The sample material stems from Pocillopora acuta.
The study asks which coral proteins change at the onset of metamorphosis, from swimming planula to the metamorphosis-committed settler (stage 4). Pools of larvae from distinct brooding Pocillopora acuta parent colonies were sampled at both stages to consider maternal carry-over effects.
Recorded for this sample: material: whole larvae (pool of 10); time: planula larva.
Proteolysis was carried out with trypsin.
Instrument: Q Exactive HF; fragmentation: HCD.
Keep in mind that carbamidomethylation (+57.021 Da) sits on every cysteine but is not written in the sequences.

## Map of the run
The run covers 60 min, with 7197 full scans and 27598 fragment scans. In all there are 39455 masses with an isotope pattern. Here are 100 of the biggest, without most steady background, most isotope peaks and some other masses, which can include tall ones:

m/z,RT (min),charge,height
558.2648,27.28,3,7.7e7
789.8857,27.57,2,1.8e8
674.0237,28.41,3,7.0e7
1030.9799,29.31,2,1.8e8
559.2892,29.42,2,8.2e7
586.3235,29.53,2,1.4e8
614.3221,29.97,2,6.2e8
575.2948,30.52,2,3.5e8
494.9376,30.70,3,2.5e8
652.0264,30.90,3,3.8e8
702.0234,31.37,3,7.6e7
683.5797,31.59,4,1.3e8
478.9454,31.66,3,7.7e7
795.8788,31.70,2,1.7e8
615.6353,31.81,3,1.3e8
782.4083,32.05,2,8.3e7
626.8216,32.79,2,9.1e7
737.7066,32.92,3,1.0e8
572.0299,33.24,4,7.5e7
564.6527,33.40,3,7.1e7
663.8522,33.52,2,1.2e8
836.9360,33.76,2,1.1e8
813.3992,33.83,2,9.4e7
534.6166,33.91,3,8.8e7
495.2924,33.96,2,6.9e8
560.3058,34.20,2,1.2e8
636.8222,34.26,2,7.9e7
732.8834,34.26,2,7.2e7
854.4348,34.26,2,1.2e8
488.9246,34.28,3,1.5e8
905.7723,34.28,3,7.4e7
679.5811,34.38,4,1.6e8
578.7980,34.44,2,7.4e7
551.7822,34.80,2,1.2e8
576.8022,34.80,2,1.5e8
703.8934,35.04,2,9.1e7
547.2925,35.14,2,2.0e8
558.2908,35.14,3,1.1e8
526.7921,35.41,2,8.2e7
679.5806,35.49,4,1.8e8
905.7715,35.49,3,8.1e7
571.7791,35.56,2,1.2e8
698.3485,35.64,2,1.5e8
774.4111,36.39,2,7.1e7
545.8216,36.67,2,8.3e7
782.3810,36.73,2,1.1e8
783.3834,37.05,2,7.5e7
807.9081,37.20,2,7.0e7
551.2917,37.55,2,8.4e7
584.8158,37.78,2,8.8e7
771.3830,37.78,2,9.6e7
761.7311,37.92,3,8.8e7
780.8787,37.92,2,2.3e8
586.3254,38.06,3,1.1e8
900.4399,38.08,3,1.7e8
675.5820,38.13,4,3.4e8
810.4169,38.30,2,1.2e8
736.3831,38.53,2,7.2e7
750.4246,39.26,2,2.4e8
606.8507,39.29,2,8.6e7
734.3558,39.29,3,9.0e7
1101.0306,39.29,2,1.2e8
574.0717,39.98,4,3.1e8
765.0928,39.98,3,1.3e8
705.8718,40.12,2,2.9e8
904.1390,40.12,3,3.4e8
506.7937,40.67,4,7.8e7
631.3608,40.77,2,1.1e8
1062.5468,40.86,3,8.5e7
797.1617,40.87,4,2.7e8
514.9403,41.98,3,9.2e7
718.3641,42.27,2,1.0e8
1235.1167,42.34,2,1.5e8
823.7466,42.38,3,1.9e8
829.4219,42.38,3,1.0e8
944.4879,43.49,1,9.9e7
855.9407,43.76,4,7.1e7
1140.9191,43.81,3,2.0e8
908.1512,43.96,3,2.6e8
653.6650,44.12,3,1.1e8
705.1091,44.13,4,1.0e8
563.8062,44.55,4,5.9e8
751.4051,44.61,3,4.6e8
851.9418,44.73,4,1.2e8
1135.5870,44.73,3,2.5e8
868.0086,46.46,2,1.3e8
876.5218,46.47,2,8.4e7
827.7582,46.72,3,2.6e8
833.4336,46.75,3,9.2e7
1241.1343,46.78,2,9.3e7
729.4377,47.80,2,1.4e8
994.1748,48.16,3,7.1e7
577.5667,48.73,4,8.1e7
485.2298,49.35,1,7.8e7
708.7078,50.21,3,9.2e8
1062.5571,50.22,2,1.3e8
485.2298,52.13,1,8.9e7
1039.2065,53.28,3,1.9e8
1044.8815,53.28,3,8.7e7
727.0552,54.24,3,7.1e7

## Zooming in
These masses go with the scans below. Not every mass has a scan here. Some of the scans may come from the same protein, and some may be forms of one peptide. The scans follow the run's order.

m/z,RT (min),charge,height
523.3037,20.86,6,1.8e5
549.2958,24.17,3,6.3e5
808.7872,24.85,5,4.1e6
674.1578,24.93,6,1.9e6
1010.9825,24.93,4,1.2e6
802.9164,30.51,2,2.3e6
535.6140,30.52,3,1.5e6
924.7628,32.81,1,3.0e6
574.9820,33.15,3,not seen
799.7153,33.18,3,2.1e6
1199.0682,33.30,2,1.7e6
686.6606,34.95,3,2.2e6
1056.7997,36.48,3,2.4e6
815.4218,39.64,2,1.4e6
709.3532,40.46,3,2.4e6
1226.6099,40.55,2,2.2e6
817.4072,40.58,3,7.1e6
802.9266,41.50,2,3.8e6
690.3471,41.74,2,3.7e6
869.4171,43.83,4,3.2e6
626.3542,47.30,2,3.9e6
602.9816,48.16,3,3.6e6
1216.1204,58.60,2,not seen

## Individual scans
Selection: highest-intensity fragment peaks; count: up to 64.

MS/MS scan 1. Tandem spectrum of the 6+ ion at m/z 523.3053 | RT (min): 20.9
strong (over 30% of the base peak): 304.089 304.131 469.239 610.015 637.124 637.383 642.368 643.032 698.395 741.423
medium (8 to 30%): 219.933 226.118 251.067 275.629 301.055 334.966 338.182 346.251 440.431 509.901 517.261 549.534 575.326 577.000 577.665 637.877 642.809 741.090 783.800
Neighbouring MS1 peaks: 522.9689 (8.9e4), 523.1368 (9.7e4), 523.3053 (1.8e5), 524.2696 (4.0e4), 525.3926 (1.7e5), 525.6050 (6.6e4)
Best candidate: unknown

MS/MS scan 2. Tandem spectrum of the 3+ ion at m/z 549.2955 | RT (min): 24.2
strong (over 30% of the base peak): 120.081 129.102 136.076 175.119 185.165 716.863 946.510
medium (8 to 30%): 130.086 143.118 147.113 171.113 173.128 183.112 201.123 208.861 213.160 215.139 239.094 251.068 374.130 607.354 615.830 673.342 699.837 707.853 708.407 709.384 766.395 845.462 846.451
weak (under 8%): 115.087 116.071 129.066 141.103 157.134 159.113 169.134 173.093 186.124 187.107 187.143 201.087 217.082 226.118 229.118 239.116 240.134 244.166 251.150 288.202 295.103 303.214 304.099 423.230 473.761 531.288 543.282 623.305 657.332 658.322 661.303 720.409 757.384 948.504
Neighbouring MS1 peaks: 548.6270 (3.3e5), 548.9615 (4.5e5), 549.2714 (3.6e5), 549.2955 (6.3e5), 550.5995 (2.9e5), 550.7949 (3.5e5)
Best candidate: IVSDNGITHTYVVAR with an M+1 precursor (confidence 99%)
Peak identities:
* 136.076 = Y immonium
* 143.118 = int(GI-CO)
* 159.113 = int(VS-CO)
* 171.113 = int(GI)
* 175.119 = y1
* 185.165 = a2
* 187.107 = int(VS)
* 187.143 = int(IT-CO)
* 213.160 = b2
* 215.139 = int(IT)
* 374.130 = int(SDNG)
* 423.230 = y7++
* 473.761 = y8++
* 543.282 = prec-NH3+++
* 607.354 = y5
* 615.830 = y11++
* 673.342 = y12++
* 707.853 = y13-H2O++
* 708.407 = y6
* 716.863 = y13++
* 757.384 = y14-H2O++
* 766.395 = y14++
* 845.462 = y7
* 946.510 = y8

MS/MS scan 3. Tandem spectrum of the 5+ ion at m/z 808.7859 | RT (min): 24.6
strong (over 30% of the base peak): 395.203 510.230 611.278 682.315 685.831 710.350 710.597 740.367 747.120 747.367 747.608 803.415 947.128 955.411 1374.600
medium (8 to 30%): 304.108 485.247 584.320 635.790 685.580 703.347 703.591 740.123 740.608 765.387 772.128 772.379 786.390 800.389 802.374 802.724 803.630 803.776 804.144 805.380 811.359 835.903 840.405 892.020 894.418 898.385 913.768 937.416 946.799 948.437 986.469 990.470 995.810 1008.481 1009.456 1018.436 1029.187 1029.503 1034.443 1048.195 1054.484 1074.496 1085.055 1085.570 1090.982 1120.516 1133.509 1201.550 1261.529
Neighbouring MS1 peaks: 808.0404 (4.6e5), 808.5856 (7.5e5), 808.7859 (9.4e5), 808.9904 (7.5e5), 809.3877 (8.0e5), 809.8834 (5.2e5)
Best candidate: HLIQSADEN(deam)KDGKLSEEEIAQHHEVFVGSEATDYGR (confidence 55%); alternatively HLIQSADENKDGKLSEEEIAQHHEVFVGSEATDYGR with an M+1 precursor (confidence 25%)
Peak identities for the leading candidate:
* 395.203 = y3
* 510.230 = y4
* 611.278 = y5
* 682.315 = y6
* 710.350 = b13-H2O++
* 765.387 = b7
* 805.380 = prec-NH3^5
* 811.359 = y7
* 898.385 = y8
* 947.128 = b25+++
* 955.411 = y9
* 1008.481 = y18++
* 1009.456 = b9
* 1054.484 = y10
* 1120.516 = b10-NH3
* 1201.550 = y11

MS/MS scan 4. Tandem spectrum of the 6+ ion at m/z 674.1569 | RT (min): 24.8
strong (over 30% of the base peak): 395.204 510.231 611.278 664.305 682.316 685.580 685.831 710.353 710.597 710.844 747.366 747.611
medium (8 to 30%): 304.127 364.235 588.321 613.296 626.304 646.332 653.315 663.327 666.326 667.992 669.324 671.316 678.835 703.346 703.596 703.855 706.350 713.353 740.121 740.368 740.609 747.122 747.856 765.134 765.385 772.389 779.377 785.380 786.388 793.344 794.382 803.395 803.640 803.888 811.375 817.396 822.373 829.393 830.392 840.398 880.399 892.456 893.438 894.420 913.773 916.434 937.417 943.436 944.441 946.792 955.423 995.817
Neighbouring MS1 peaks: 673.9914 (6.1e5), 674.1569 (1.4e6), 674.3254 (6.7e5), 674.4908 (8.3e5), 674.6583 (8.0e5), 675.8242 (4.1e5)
Best candidate: HLIQSADENKDGKLSEEEIAQHHEVFVGSEATDYGR with an M+1 precursor (confidence 85%)
Peak identities:
* 364.235 = b3
* 395.204 = y3
* 510.231 = y4
* 611.278 = y5
* 626.304 = b11++
* 664.305 = y6-H2O
* 682.316 = y6
* 710.353 = b13-NH3++
* 765.385 = b7
* 779.377 = b21+++
* 793.344 = y7-H2O
* 894.420 = b8
* 913.773 = b24+++
* 916.434 = y16++
* 943.436 = y17-NH3++
* 946.792 = b25+++
* 955.423 = y9
* 995.817 = b26+++

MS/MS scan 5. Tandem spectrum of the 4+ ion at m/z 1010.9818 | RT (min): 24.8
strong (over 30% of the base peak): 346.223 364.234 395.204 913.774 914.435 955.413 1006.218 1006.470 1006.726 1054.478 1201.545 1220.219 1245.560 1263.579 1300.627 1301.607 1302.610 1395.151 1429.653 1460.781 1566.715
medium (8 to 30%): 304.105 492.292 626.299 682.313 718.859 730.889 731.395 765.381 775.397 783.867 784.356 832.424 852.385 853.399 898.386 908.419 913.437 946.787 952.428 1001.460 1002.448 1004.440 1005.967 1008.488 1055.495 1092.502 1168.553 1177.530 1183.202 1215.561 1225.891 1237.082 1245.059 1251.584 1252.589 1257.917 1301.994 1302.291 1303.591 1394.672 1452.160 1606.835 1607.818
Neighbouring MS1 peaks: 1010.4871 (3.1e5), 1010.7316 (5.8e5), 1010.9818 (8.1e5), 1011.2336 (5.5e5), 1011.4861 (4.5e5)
Best candidate: HLIQSADENKDGKLSEEEIAQHHEVFVGSEATDYGR with an M+2 precursor (confidence 95%)
Peak identities:
* 346.223 = b3-H2O
* 364.234 = b3
* 395.204 = y3
* 492.292 = b4
* 626.299 = b11++
* 682.313 = y6
* 718.859 = b13++
* 765.381 = b7
* 775.397 = b14++
* 783.867 = y14++
* 852.385 = y15++
* 898.386 = y8
* 913.774 = b24+++
* 946.787 = b25+++
* 955.413 = y9
* 1005.967 = prec-H2O++++
* 1006.218 = prec-NH3++++
* 1006.470 = prec-NH3++++ 13C
* 1006.726 = prec-NH3++++ 13C2
* 1008.488 = b9
* 1054.478 = y10
* 1168.553 = b21++
* 1183.202 = y32+++
* 1201.545 = y11
* 1215.561 = b33+++
* 1225.891 = y33+++
* 1237.082 = b22++
* 1245.560 = y22++
* 1251.584 = b11
* 1252.589 = b11 13C
* 1263.579 = y34+++
* 1300.627 = y12
* 1394.672 = y25++
* 1429.653 = y13
* 1452.160 = y26++
* 1566.715 = y14

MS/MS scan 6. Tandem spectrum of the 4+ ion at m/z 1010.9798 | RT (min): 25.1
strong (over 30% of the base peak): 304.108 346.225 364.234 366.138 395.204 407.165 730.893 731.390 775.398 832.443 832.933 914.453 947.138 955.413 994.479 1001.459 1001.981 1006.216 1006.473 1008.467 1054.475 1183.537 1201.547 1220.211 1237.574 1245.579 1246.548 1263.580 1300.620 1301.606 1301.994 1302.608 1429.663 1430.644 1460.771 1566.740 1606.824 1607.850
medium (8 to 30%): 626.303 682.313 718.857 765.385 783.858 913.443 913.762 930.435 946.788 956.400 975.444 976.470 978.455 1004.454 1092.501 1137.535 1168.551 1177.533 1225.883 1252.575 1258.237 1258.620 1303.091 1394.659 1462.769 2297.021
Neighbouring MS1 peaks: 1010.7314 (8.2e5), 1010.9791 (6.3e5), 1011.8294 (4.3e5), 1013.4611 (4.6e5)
Best candidate: HLIQSADENKDGKLSEEEIAQHHEVFVGSEATDYGR with an M+2 precursor (confidence 85%); alternatively HLIQSADENKDGKLSEEEIAQ(deam)HHEVFVGSEATDYGR with an M+1 precursor (confidence 5%)
The extra dalton could be deamidation or an isotope peak.
Peak identities for the leading candidate:
* 346.225 = b3-H2O
* 364.234 = b3
* 395.204 = y3
* 626.303 = b11++
* 682.313 = y6
* 718.857 = b13++
* 765.385 = b7
* 775.398 = b14++
* 783.858 = y14++
* 913.762 = b24+++
* 946.788 = b25+++
* 955.413 = y9
* 1006.216 = prec-NH3++++
* 1006.473 = prec-NH3++++ 13C
* 1008.467 = b9
* 1054.475 = y10
* 1137.535 = y20++
* 1168.551 = b21++
* 1183.537 = y11-H2O
* 1201.547 = y11
* 1225.883 = y33+++
* 1245.579 = y22++
* 1263.580 = y34+++
* 1300.620 = y12
* 1394.659 = y25++
* 1429.663 = y13
* 1566.740 = y14

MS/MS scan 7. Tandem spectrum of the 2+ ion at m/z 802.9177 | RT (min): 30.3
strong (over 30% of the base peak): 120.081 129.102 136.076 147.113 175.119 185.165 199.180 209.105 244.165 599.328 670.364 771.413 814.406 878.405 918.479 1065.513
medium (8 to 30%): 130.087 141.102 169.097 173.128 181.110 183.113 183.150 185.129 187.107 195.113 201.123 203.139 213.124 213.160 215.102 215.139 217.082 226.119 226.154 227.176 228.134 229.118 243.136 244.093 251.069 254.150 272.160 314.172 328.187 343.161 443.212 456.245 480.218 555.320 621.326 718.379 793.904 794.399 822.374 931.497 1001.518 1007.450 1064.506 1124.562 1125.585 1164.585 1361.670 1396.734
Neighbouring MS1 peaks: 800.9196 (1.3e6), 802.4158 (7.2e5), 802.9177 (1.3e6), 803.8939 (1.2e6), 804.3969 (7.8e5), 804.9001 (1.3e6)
Best candidate: HADGVNIDIESPIPK (confidence 90%)
Peak identities:
* 129.102 = y1-H2O
* 130.087 = y1-NH3
* 147.113 = y1
* 181.110 = a2
* 209.105 = b2
* 226.154 = y2-H2O
* 244.165 = y2
* 480.218 = b5
* 794.399 = prec-NH3++
* 822.374 = b8
* 1064.506 = b10
* 1361.670 = b13
* 1396.734 = y13

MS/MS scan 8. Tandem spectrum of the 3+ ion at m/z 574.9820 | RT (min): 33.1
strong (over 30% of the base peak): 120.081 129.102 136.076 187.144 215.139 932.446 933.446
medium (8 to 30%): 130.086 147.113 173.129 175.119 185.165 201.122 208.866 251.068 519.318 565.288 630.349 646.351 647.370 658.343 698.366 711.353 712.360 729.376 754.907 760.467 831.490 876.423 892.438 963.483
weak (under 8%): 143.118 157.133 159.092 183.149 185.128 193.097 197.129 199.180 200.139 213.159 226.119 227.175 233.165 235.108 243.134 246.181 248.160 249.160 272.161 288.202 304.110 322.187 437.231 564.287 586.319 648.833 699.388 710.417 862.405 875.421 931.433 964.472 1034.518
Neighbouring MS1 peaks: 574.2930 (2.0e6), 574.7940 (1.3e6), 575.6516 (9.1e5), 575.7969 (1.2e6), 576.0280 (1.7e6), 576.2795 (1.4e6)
Best candidate: KAESELAYALQASITK (confidence 99%)
Peak identities:
* 129.102 = y1-H2O
* 130.086 = y1-NH3
* 136.076 = Y immonium
* 147.113 = y1
* 200.139 = b2
* 248.160 = y2
* 272.161 = int(ASI)
* 519.318 = y5
* 630.349 = y6-NH3
* 647.370 = y6
* 658.343 = b6
* 712.360 = b7-NH3
* 729.376 = b7
* 760.467 = y7
* 831.490 = y8
* 875.421 = b8-NH3
* 892.438 = b8
* 963.483 = b9

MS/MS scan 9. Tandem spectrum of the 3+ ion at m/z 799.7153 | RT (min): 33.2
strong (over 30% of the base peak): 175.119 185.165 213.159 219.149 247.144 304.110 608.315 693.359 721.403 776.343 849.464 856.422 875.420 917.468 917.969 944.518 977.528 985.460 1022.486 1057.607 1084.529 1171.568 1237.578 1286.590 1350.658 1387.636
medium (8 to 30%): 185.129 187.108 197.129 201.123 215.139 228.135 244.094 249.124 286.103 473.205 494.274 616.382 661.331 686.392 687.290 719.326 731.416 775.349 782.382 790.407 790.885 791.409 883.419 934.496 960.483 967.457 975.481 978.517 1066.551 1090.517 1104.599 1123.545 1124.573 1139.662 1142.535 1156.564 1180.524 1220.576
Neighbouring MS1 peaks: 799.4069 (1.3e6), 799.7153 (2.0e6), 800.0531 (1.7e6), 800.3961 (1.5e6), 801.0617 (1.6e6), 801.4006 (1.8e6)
Best candidate: IGGEDTNITFEDQQQINTFAR (confidence 90%)
Peak identities:
* 175.119 = y1
* 228.135 = b3
* 494.274 = y4
* 608.315 = y5
* 687.290 = b7
* 721.403 = y6
* 782.382 = b8-H2O
* 790.885 = y13-NH3++
* 849.464 = y7
* 883.419 = b9-H2O
* 960.483 = y8-NH3
* 977.528 = y8
* 1142.535 = y20++

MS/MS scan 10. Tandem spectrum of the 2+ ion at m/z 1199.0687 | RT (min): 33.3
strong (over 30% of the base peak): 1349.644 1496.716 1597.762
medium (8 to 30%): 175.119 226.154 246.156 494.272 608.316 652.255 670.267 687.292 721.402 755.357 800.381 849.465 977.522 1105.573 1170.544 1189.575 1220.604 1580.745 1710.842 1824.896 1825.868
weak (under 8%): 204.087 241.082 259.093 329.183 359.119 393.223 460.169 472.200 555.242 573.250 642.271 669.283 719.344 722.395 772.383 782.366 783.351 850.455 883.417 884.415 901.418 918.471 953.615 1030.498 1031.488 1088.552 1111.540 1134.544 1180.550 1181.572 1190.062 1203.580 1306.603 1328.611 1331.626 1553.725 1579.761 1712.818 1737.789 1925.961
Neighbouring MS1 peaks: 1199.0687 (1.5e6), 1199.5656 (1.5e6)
The same neutral mass as scan 9, at another charge and at about the same time. The peaks in common include that scan's b7, y1, y4, y5, y6, y7 and y8.
Best candidate: IGGEDTNITFEDQQQINTFAR (confidence 99%)
Peak identities:
* 175.119 = y1
* 246.156 = y2
* 329.183 = int(TNI)
* 359.119 = int(GGED)
* 393.223 = y3
* 460.169 = int(EDTN)
* 472.200 = b5
* 494.272 = y4
* 555.242 = b6-H2O
* 573.250 = b6
* 608.316 = y5
* 669.283 = b7-H2O
* 670.267 = b7-NH3
* 687.292 = b7
* 721.402 = y6
* 772.383 = a8
* 782.366 = b8-H2O
* 783.351 = b8-NH3
* 800.381 = b8
* 849.465 = y7
* 883.417 = b9-H2O
* 884.415 = b9-NH3
* 901.418 = b9
* 977.522 = y8
* 1030.498 = b10-H2O
* 1088.552 = y9-NH3
* 1105.573 = y9
* 1190.062 = prec-H2O++
* 1203.580 = y10-NH3
* 1220.604 = y10
* 1331.626 = y11-H2O
* 1349.644 = y11
* 1496.716 = y12
* 1579.761 = y13-H2O
* 1580.745 = y13-NH3
* 1597.762 = y13
* 1710.842 = y14
* 1824.896 = y15
* 1925.961 = y16

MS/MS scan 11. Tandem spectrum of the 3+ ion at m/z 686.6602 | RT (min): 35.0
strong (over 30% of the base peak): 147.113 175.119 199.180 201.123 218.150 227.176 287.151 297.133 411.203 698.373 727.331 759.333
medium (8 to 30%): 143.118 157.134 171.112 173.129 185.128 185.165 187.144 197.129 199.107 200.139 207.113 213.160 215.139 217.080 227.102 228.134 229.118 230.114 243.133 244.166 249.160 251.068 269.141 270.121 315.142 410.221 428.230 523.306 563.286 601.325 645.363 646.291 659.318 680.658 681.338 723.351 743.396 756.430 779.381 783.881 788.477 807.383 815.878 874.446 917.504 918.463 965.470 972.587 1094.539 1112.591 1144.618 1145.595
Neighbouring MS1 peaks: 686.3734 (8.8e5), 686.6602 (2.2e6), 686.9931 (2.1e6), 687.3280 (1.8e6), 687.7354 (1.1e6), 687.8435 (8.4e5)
Best candidate: QWILPETDHMMALEESK (confidence 99%)
Peak identities:
* 147.113 = y1
* 287.151 = a2
* 297.133 = b2-H2O
* 315.142 = b2
* 410.221 = b3-H2O
* 411.203 = b3-NH3
* 428.230 = b3
* 523.306 = b4-H2O
* 646.291 = y11++
* 659.318 = y6-NH3
* 680.658 = prec-H2O+++
* 727.331 = b12++
* 759.333 = y13++
* 783.881 = b13++
* 807.383 = y7
* 815.878 = y14++
* 965.470 = y16++

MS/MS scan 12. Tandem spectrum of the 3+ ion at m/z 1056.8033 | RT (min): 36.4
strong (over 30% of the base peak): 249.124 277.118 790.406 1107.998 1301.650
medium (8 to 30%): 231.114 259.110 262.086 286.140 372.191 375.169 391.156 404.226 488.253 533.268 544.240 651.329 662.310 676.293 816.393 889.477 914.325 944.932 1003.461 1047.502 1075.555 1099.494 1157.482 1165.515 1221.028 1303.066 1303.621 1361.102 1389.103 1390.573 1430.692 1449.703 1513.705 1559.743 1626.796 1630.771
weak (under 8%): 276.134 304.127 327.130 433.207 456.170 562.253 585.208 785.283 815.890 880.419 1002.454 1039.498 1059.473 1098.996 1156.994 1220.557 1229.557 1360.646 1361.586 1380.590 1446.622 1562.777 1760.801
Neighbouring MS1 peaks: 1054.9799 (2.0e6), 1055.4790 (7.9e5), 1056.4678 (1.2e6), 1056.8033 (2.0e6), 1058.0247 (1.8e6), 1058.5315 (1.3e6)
Best candidate: EFLGDFQDPNDEEAEEPEWVKEETQR with an M+2 precursor (confidence 99%)
Peak identities:
* 249.124 = a2
* 259.110 = b2-H2O
* 276.134 = int(FQ)
* 277.118 = b2
* 286.140 = int(LGD)
* 327.130 = int(DPN)
* 372.191 = b3-H2O
* 404.226 = y3
* 433.207 = int(FLGD)
* 456.170 = int(PNDE)
* 533.268 = y4
* 544.240 = b5-H2O
* 562.253 = b5
* 651.329 = y10++
* 662.310 = y5
* 790.406 = y6
* 815.890 = y13++
* 816.393 = y13++ 13C
* 880.419 = y14++
* 889.477 = y7
* 944.932 = y15++
* 1002.454 = y16++
* 1059.473 = y17++
* 1075.555 = y8
* 1098.996 = y18-H2O++
* 1099.494 = y18-NH3++
* 1107.998 = y18++
* 1156.994 = y19-NH3++
* 1165.515 = y19++
* 1221.028 = y20-NH3++
* 1301.650 = y10
* 1303.066 = y21++
* 1380.590 = y23-NH3++
* 1389.103 = y23++
* 1430.692 = y11
* 1559.743 = y12
* 1630.771 = y13

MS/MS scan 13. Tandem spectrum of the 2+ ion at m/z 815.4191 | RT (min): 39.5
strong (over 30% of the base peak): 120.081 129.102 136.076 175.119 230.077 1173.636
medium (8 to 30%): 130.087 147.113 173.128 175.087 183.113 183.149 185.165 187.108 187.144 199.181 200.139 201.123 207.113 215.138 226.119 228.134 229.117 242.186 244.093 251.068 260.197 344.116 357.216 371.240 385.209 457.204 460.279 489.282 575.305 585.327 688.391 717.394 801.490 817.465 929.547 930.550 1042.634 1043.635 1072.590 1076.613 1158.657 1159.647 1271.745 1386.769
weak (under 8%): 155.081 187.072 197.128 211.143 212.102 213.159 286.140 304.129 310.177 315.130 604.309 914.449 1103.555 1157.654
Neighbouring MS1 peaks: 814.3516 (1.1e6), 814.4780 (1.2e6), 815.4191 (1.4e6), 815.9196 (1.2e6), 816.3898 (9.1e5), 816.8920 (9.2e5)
Best candidate: NDNLTGDVLLDEALK (confidence 99%)
Peak identities:
* 129.102 = y1-H2O
* 130.087 = y1-NH3
* 147.113 = y1
* 230.077 = b2
* 260.197 = y2
* 457.204 = b4
* 460.279 = y4
* 575.305 = y5
* 688.391 = y6
* 1072.590 = y10
* 1173.636 = y11
Further peaks fit a co-eluting peptide: LKDLDLIVLDNSLR/2 at m/z 813.98, with y1 175.119, b2 242.186, b3 357.216, y4 489.282, b5 585.327, y5 604.309, y6 717.394, y8 929.547, y10 1157.654

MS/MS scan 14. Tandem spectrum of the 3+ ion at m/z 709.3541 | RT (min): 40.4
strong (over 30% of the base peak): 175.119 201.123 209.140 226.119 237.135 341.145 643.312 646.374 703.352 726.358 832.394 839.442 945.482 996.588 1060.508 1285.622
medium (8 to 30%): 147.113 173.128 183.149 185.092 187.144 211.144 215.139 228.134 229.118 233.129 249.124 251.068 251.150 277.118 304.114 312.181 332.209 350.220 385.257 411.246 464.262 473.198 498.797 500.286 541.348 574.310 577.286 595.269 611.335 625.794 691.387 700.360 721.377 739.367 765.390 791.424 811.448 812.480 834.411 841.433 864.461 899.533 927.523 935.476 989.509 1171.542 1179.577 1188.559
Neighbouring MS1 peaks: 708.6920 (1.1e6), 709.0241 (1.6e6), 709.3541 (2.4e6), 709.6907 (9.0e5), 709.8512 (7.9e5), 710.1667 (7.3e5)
Best candidate: HVINFDLPQDIEEYVHR with an M+2 precursor (confidence 99%)
Peak identities:
* 175.119 = y1
* 183.149 = int(LP-CO)
* 201.123 = int(DL-CO)
* 209.140 = a2
* 211.144 = int(LP)
* 226.119 = int(PQ)
* 228.134 = int(IN)
* 229.118 = int(DL)
* 237.135 = b2
* 312.181 = y2
* 332.209 = b3-H2O
* 341.145 = int(PQD)
* 350.220 = b3
* 411.246 = y3
* 464.262 = b4
* 574.310 = y4
* 611.335 = b5
* 643.312 = y10++
* 703.352 = y5
* 726.358 = b6
* 811.448 = a7
* 832.394 = y6
* 839.442 = b7
* 945.482 = y7
* 1060.508 = y8
* 1171.542 = y9-NH3
* 1179.577 = b10
* 1188.559 = y9
* 1285.622 = y10

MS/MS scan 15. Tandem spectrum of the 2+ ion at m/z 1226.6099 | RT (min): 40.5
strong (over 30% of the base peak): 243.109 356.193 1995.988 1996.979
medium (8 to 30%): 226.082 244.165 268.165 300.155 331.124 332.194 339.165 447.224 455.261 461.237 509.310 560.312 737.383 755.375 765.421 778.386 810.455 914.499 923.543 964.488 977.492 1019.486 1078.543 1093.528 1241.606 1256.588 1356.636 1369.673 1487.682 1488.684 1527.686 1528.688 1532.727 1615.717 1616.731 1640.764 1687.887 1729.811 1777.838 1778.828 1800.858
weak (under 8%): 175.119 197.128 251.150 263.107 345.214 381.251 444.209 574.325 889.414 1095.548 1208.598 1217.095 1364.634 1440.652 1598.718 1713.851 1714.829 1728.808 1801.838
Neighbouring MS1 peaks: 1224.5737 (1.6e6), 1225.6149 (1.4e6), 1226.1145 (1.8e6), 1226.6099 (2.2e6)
Best candidate: IGEIFIHLSSEETQEYLENAK with an M+2 precursor (confidence 99%)
Peak identities:
* 300.155 = b3
* 332.194 = y3
* 444.209 = y4-NH3
* 447.224 = int(GEIF)
* 461.237 = y4
* 560.312 = b5
* 574.325 = y5
* 737.383 = y6
* 810.455 = b7
* 889.414 = y15++
* 923.543 = b8
* 1019.486 = y17++
* 1095.548 = y9
* 1217.095 = prec-NH3++
* 1440.652 = y12
* 1527.686 = y13
* 1528.688 = y13 13C
* 1640.764 = y14
* 1713.851 = b15
* 1777.838 = y15
* 1778.828 = y15 13C

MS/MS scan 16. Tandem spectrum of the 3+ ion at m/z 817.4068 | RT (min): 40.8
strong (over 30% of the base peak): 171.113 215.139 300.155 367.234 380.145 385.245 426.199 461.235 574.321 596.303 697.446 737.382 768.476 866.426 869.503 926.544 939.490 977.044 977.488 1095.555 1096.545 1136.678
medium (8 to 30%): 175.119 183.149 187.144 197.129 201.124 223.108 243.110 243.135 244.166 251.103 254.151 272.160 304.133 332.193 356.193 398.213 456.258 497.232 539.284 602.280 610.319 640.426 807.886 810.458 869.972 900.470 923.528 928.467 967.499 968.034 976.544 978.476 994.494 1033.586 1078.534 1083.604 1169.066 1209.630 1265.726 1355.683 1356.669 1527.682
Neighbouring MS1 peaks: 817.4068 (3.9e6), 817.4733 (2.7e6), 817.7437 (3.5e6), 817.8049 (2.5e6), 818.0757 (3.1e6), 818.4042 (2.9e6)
Best candidate: IGEIFIHLSSEETQEYLENAK (confidence 99%)
Peak identities:
* 171.113 = b2
* 201.124 = y2-NH3
* 272.160 = a3
* 300.155 = b3
* 332.193 = y3
* 461.235 = y4
* 574.321 = y5
* 737.382 = y6
* 810.458 = b7
* 866.426 = y7
* 923.528 = b8
* 1169.066 = y20++
* 1355.683 = b12
* 1527.682 = y13

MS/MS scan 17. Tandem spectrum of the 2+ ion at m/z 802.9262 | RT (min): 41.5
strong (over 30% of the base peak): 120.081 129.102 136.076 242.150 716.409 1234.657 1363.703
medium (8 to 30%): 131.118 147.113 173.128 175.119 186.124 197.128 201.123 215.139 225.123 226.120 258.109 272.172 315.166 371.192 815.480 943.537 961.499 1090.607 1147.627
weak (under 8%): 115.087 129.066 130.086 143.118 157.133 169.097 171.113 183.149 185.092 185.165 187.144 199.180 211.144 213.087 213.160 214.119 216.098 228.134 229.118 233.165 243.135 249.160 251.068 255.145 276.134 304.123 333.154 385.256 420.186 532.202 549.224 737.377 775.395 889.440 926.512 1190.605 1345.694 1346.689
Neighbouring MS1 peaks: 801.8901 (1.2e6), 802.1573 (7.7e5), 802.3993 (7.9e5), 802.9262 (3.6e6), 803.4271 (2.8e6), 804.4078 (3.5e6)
Best candidate: LQESGFQVPSFLPR (confidence 99%)
Peak identities:
* 120.081 = F immonium
* 175.119 = y1
* 183.149 = int(LP-CO)
* 185.092 = int(PS)
* 197.128 = int(VP)
* 211.144 = int(LP)
* 225.123 = b2-NH3
* 228.134 = int(QV)
* 242.150 = b2
* 255.145 = y2-NH3
* 258.109 = int(QE)
* 272.172 = y2
* 276.134 = int(FQ)
* 333.154 = int(GFQ)
* 371.192 = b3
* 385.256 = y3
* 420.186 = int(SGFQ)
* 716.409 = y6
* 737.377 = y13-H2O++
* 815.480 = y7
* 889.440 = b8
* 926.512 = y8-NH3
* 943.537 = y8
* 1090.607 = y9
* 1147.627 = y10
* 1234.657 = y11
* 1345.694 = y12-H2O
* 1346.689 = y12-H2O 13C
* 1363.703 = y12

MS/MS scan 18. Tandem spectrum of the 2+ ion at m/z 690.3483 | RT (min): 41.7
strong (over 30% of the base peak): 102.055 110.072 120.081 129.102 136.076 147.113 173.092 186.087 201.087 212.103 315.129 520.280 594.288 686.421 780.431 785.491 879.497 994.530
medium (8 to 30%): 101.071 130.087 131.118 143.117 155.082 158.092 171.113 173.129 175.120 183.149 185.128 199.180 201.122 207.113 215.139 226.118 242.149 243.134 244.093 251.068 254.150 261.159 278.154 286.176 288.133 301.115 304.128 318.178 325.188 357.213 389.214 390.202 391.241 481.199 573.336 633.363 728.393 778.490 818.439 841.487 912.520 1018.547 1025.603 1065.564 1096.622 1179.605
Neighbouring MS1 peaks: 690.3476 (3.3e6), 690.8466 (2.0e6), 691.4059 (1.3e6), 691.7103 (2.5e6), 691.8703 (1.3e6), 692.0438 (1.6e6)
Best candidate: AENADVFIELMK (confidence 99%)
Peak identities:
* 102.055 = E immonium
* 120.081 = F immonium
* 129.102 = y1-H2O
* 130.087 = y1-NH3
* 147.113 = y1
* 173.092 = a2
* 201.087 = b2
* 278.154 = y2
* 301.115 = int(NAD)
* 315.129 = b3
* 390.202 = int(FIE)
* 391.241 = y3
* 520.280 = y4
* 633.363 = y5
* 780.431 = y6
* 879.497 = y7
* 994.530 = y8
* 1065.564 = y9
* 1179.605 = y10

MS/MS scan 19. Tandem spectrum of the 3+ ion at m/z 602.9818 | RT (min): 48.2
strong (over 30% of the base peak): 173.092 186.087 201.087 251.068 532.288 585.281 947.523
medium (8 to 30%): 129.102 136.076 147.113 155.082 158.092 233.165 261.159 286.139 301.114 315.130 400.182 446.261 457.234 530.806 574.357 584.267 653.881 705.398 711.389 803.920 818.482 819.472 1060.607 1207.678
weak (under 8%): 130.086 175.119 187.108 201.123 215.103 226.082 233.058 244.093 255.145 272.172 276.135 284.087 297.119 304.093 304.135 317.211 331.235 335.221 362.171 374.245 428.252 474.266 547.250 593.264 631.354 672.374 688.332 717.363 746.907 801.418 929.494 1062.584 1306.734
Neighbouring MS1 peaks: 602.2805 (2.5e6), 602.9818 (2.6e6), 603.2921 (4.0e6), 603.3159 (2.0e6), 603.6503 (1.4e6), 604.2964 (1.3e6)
Compared with scan 18, the neutral mass is about 427.24 Da heavier. The peaks in common include that scan's b2, b3 and y1. Moved by the same mass: scan 18's y2 to 705.398 (y6 here), y3 to 818.482 (y7 here), y4 to 947.523 (y8 here), y5 to 1060.607 (y9 here), y6 to 1207.678 (y10 here).
Best candidate: AENADVFIELMKDAIK (confidence 99%)
Peak identities:
* 129.102 = y1-H2O
* 130.086 = y1-NH3
* 147.113 = y1
* 158.092 = int(NA-CO)
* 173.092 = a2
* 186.087 = int(NA)
* 187.108 = int(DV-CO)
* 201.087 = b2
* 215.103 = int(DV)
* 226.082 = int(EN-H2O)
* 233.165 = int(FI-CO)
* 244.093 = int(EN)
* 261.159 = int(FI)
* 286.139 = int(ADV)
* 297.119 = b3-H2O
* 301.114 = int(NAD)
* 315.130 = b3
* 331.235 = y3
* 362.171 = int(DVF)
* 400.182 = int(NADV)
* 428.252 = y4-H2O
* 446.261 = y4
* 474.266 = y8++
* 530.806 = y9++
* 574.357 = y5
* 653.881 = y11++
* 705.398 = y6
* 711.389 = y12++
* 746.907 = y13++
* 818.482 = y7
* 947.523 = y8
* 1060.607 = y9
* 1207.678 = y10
* 1306.734 = y11

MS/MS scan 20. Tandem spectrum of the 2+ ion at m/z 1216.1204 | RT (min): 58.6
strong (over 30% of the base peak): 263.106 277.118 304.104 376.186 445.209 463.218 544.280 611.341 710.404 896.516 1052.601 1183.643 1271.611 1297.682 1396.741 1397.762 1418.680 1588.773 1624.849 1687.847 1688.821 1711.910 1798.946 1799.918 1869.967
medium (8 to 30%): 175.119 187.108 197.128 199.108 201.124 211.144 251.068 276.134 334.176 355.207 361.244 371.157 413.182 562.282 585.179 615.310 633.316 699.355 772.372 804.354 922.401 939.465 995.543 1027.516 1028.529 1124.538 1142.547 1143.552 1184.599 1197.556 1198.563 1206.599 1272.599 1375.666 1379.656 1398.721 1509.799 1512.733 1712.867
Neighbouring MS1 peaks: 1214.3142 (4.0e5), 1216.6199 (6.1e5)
Best candidate: SVFEVASSDLVNMGVSVVSYTIK (confidence 99%)
Peak identities:
* 187.108 = b2
* 277.118 = int(FE)
* 334.176 = b3
* 361.244 = y3
* 376.186 = int(VFE)
* 445.209 = b4-H2O
* 463.218 = b4
* 544.280 = b5-H2O
* 562.282 = b5
* 611.341 = y5
* 615.310 = b6-H2O
* 633.316 = b6
* 710.404 = y6
* 896.516 = y8
* 922.401 = b9
* 1052.601 = y10
* 1183.643 = y11
* 1297.682 = y12
* 1379.656 = b13
* 1396.741 = y13
* 1418.680 = b14-H2O
* 1624.849 = y15
* 1711.910 = y16
* 1798.946 = y17
* 1869.967 = y18

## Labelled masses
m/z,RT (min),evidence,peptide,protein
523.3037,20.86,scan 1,unassigned,-
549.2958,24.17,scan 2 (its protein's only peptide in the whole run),IVSDNGITHTYVVAR with an M+1 precursor,ShKT domain-containing protein (A0A3M6TMX2) (rests on one peptide)
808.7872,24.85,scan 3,HLIQSADEN(deam)KDGKLSEEEIAQHHEVFVGSEATDYGR (modification uncertain),Reticulocalbin-3 (A0AAU9VVY2)
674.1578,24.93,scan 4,HLIQSADENKDGKLSEEEIAQHHEVFVGSEATDYGR with an M+1 precursor,Reticulocalbin-3 (A0AAU9VVY2)
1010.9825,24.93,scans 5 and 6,HLIQSADENKDGKLSEEEIAQHHEVFVGSEATDYGR with an M+2 precursor,Reticulocalbin-3 (A0AAU9VVY2)
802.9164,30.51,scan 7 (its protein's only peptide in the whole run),HADGVNIDIESPIPK,Di-N-acetylchitobiase (A0A3M6UC61) (rests on one peptide)
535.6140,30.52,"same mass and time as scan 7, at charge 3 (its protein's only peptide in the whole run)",HADGVNIDIESPIPK,Di-N-acetylchitobiase (A0A3M6UC61) (rests on one peptide)
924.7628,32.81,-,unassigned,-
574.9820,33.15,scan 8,KAESELAYALQASITK,Band 7 domain-containing protein (A0AAU9XAQ5)
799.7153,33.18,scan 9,IGGEDTNITFEDQQQINTFAR,Prefoldin subunit 4 (A0AAU9VLQ5)
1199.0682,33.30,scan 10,IGGEDTNITFEDQQQINTFAR,Prefoldin subunit 4 (A0AAU9VLQ5)
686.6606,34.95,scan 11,QWILPETDHMMALEESK,Reticulocalbin-3 (A0AAU9VVY2)
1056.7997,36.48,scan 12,EFLGDFQDPNDEEAEEPEWVKEETQR with an M+2 precursor,Reticulocalbin-3 (A0AAU9VVY2)
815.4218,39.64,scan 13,NDNLTGDVLLDEALK,Golgi phosphoprotein 3 (A0A3M6TVG8)
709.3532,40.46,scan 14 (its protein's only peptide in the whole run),HVINFDLPQDIEEYVHR with an M+2 precursor,RNA helicase (A0A3M6UHH3) (rests on one peptide)
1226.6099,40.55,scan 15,IGEIFIHLSSEETQEYLENAK with an M+2 precursor,Prefoldin subunit 4 (A0AAU9VLQ5)
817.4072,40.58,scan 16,IGEIFIHLSSEETQEYLENAK,Prefoldin subunit 4 (A0AAU9VLQ5)
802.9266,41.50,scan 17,LQESGFQVPSFLPR,Dolichyl-diphosphooligosaccharide--protein glycosyltransferase subunit STT3A (A0A3M6U3P0)
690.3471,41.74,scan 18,AENADVFIELMK,Uncharacterized protein (A0A3M6T7X9)
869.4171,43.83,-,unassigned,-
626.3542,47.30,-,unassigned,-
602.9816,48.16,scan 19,AENADVFIELMKDAIK,Uncharacterized protein (A0A3M6T7X9)
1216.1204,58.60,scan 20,SVFEVASSDLVNMGVSVVSYTIK,Band 7 domain-containing protein (A0AAU9XAQ5)

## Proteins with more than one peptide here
- Scans 3, 4, 5, 6, 11 and 12: 3 peptides of Reticulocalbin-3 (PMEA_00022152, A0AAU9VVY2, Pocillopora meandrina). These scans cover residues 214-239 and 259-311 of its 319 residues.
- Scans 8 and 20: 2 peptides of Band 7 domain-containing protein (PMEA_00020545, A0AAU9XAQ5, Pocillopora meandrina). These scans cover residues 199-221 and 300-315 of its 495 residues.
- Scans 9, 10, 15 and 16: 2 peptides of Prefoldin subunit 4 (PMEA_00000960, A0AAU9VLQ5, Pocillopora meandrina). These scans cover residues 13-33 and 90-110 of its 153 residues.
- Scans 18 and 19: 2 peptides of Uncharacterized protein (pdam_00012808, A0A3M6T7X9, Pocillopora damicornis). These scans cover residues 258-273 of its 735 residues.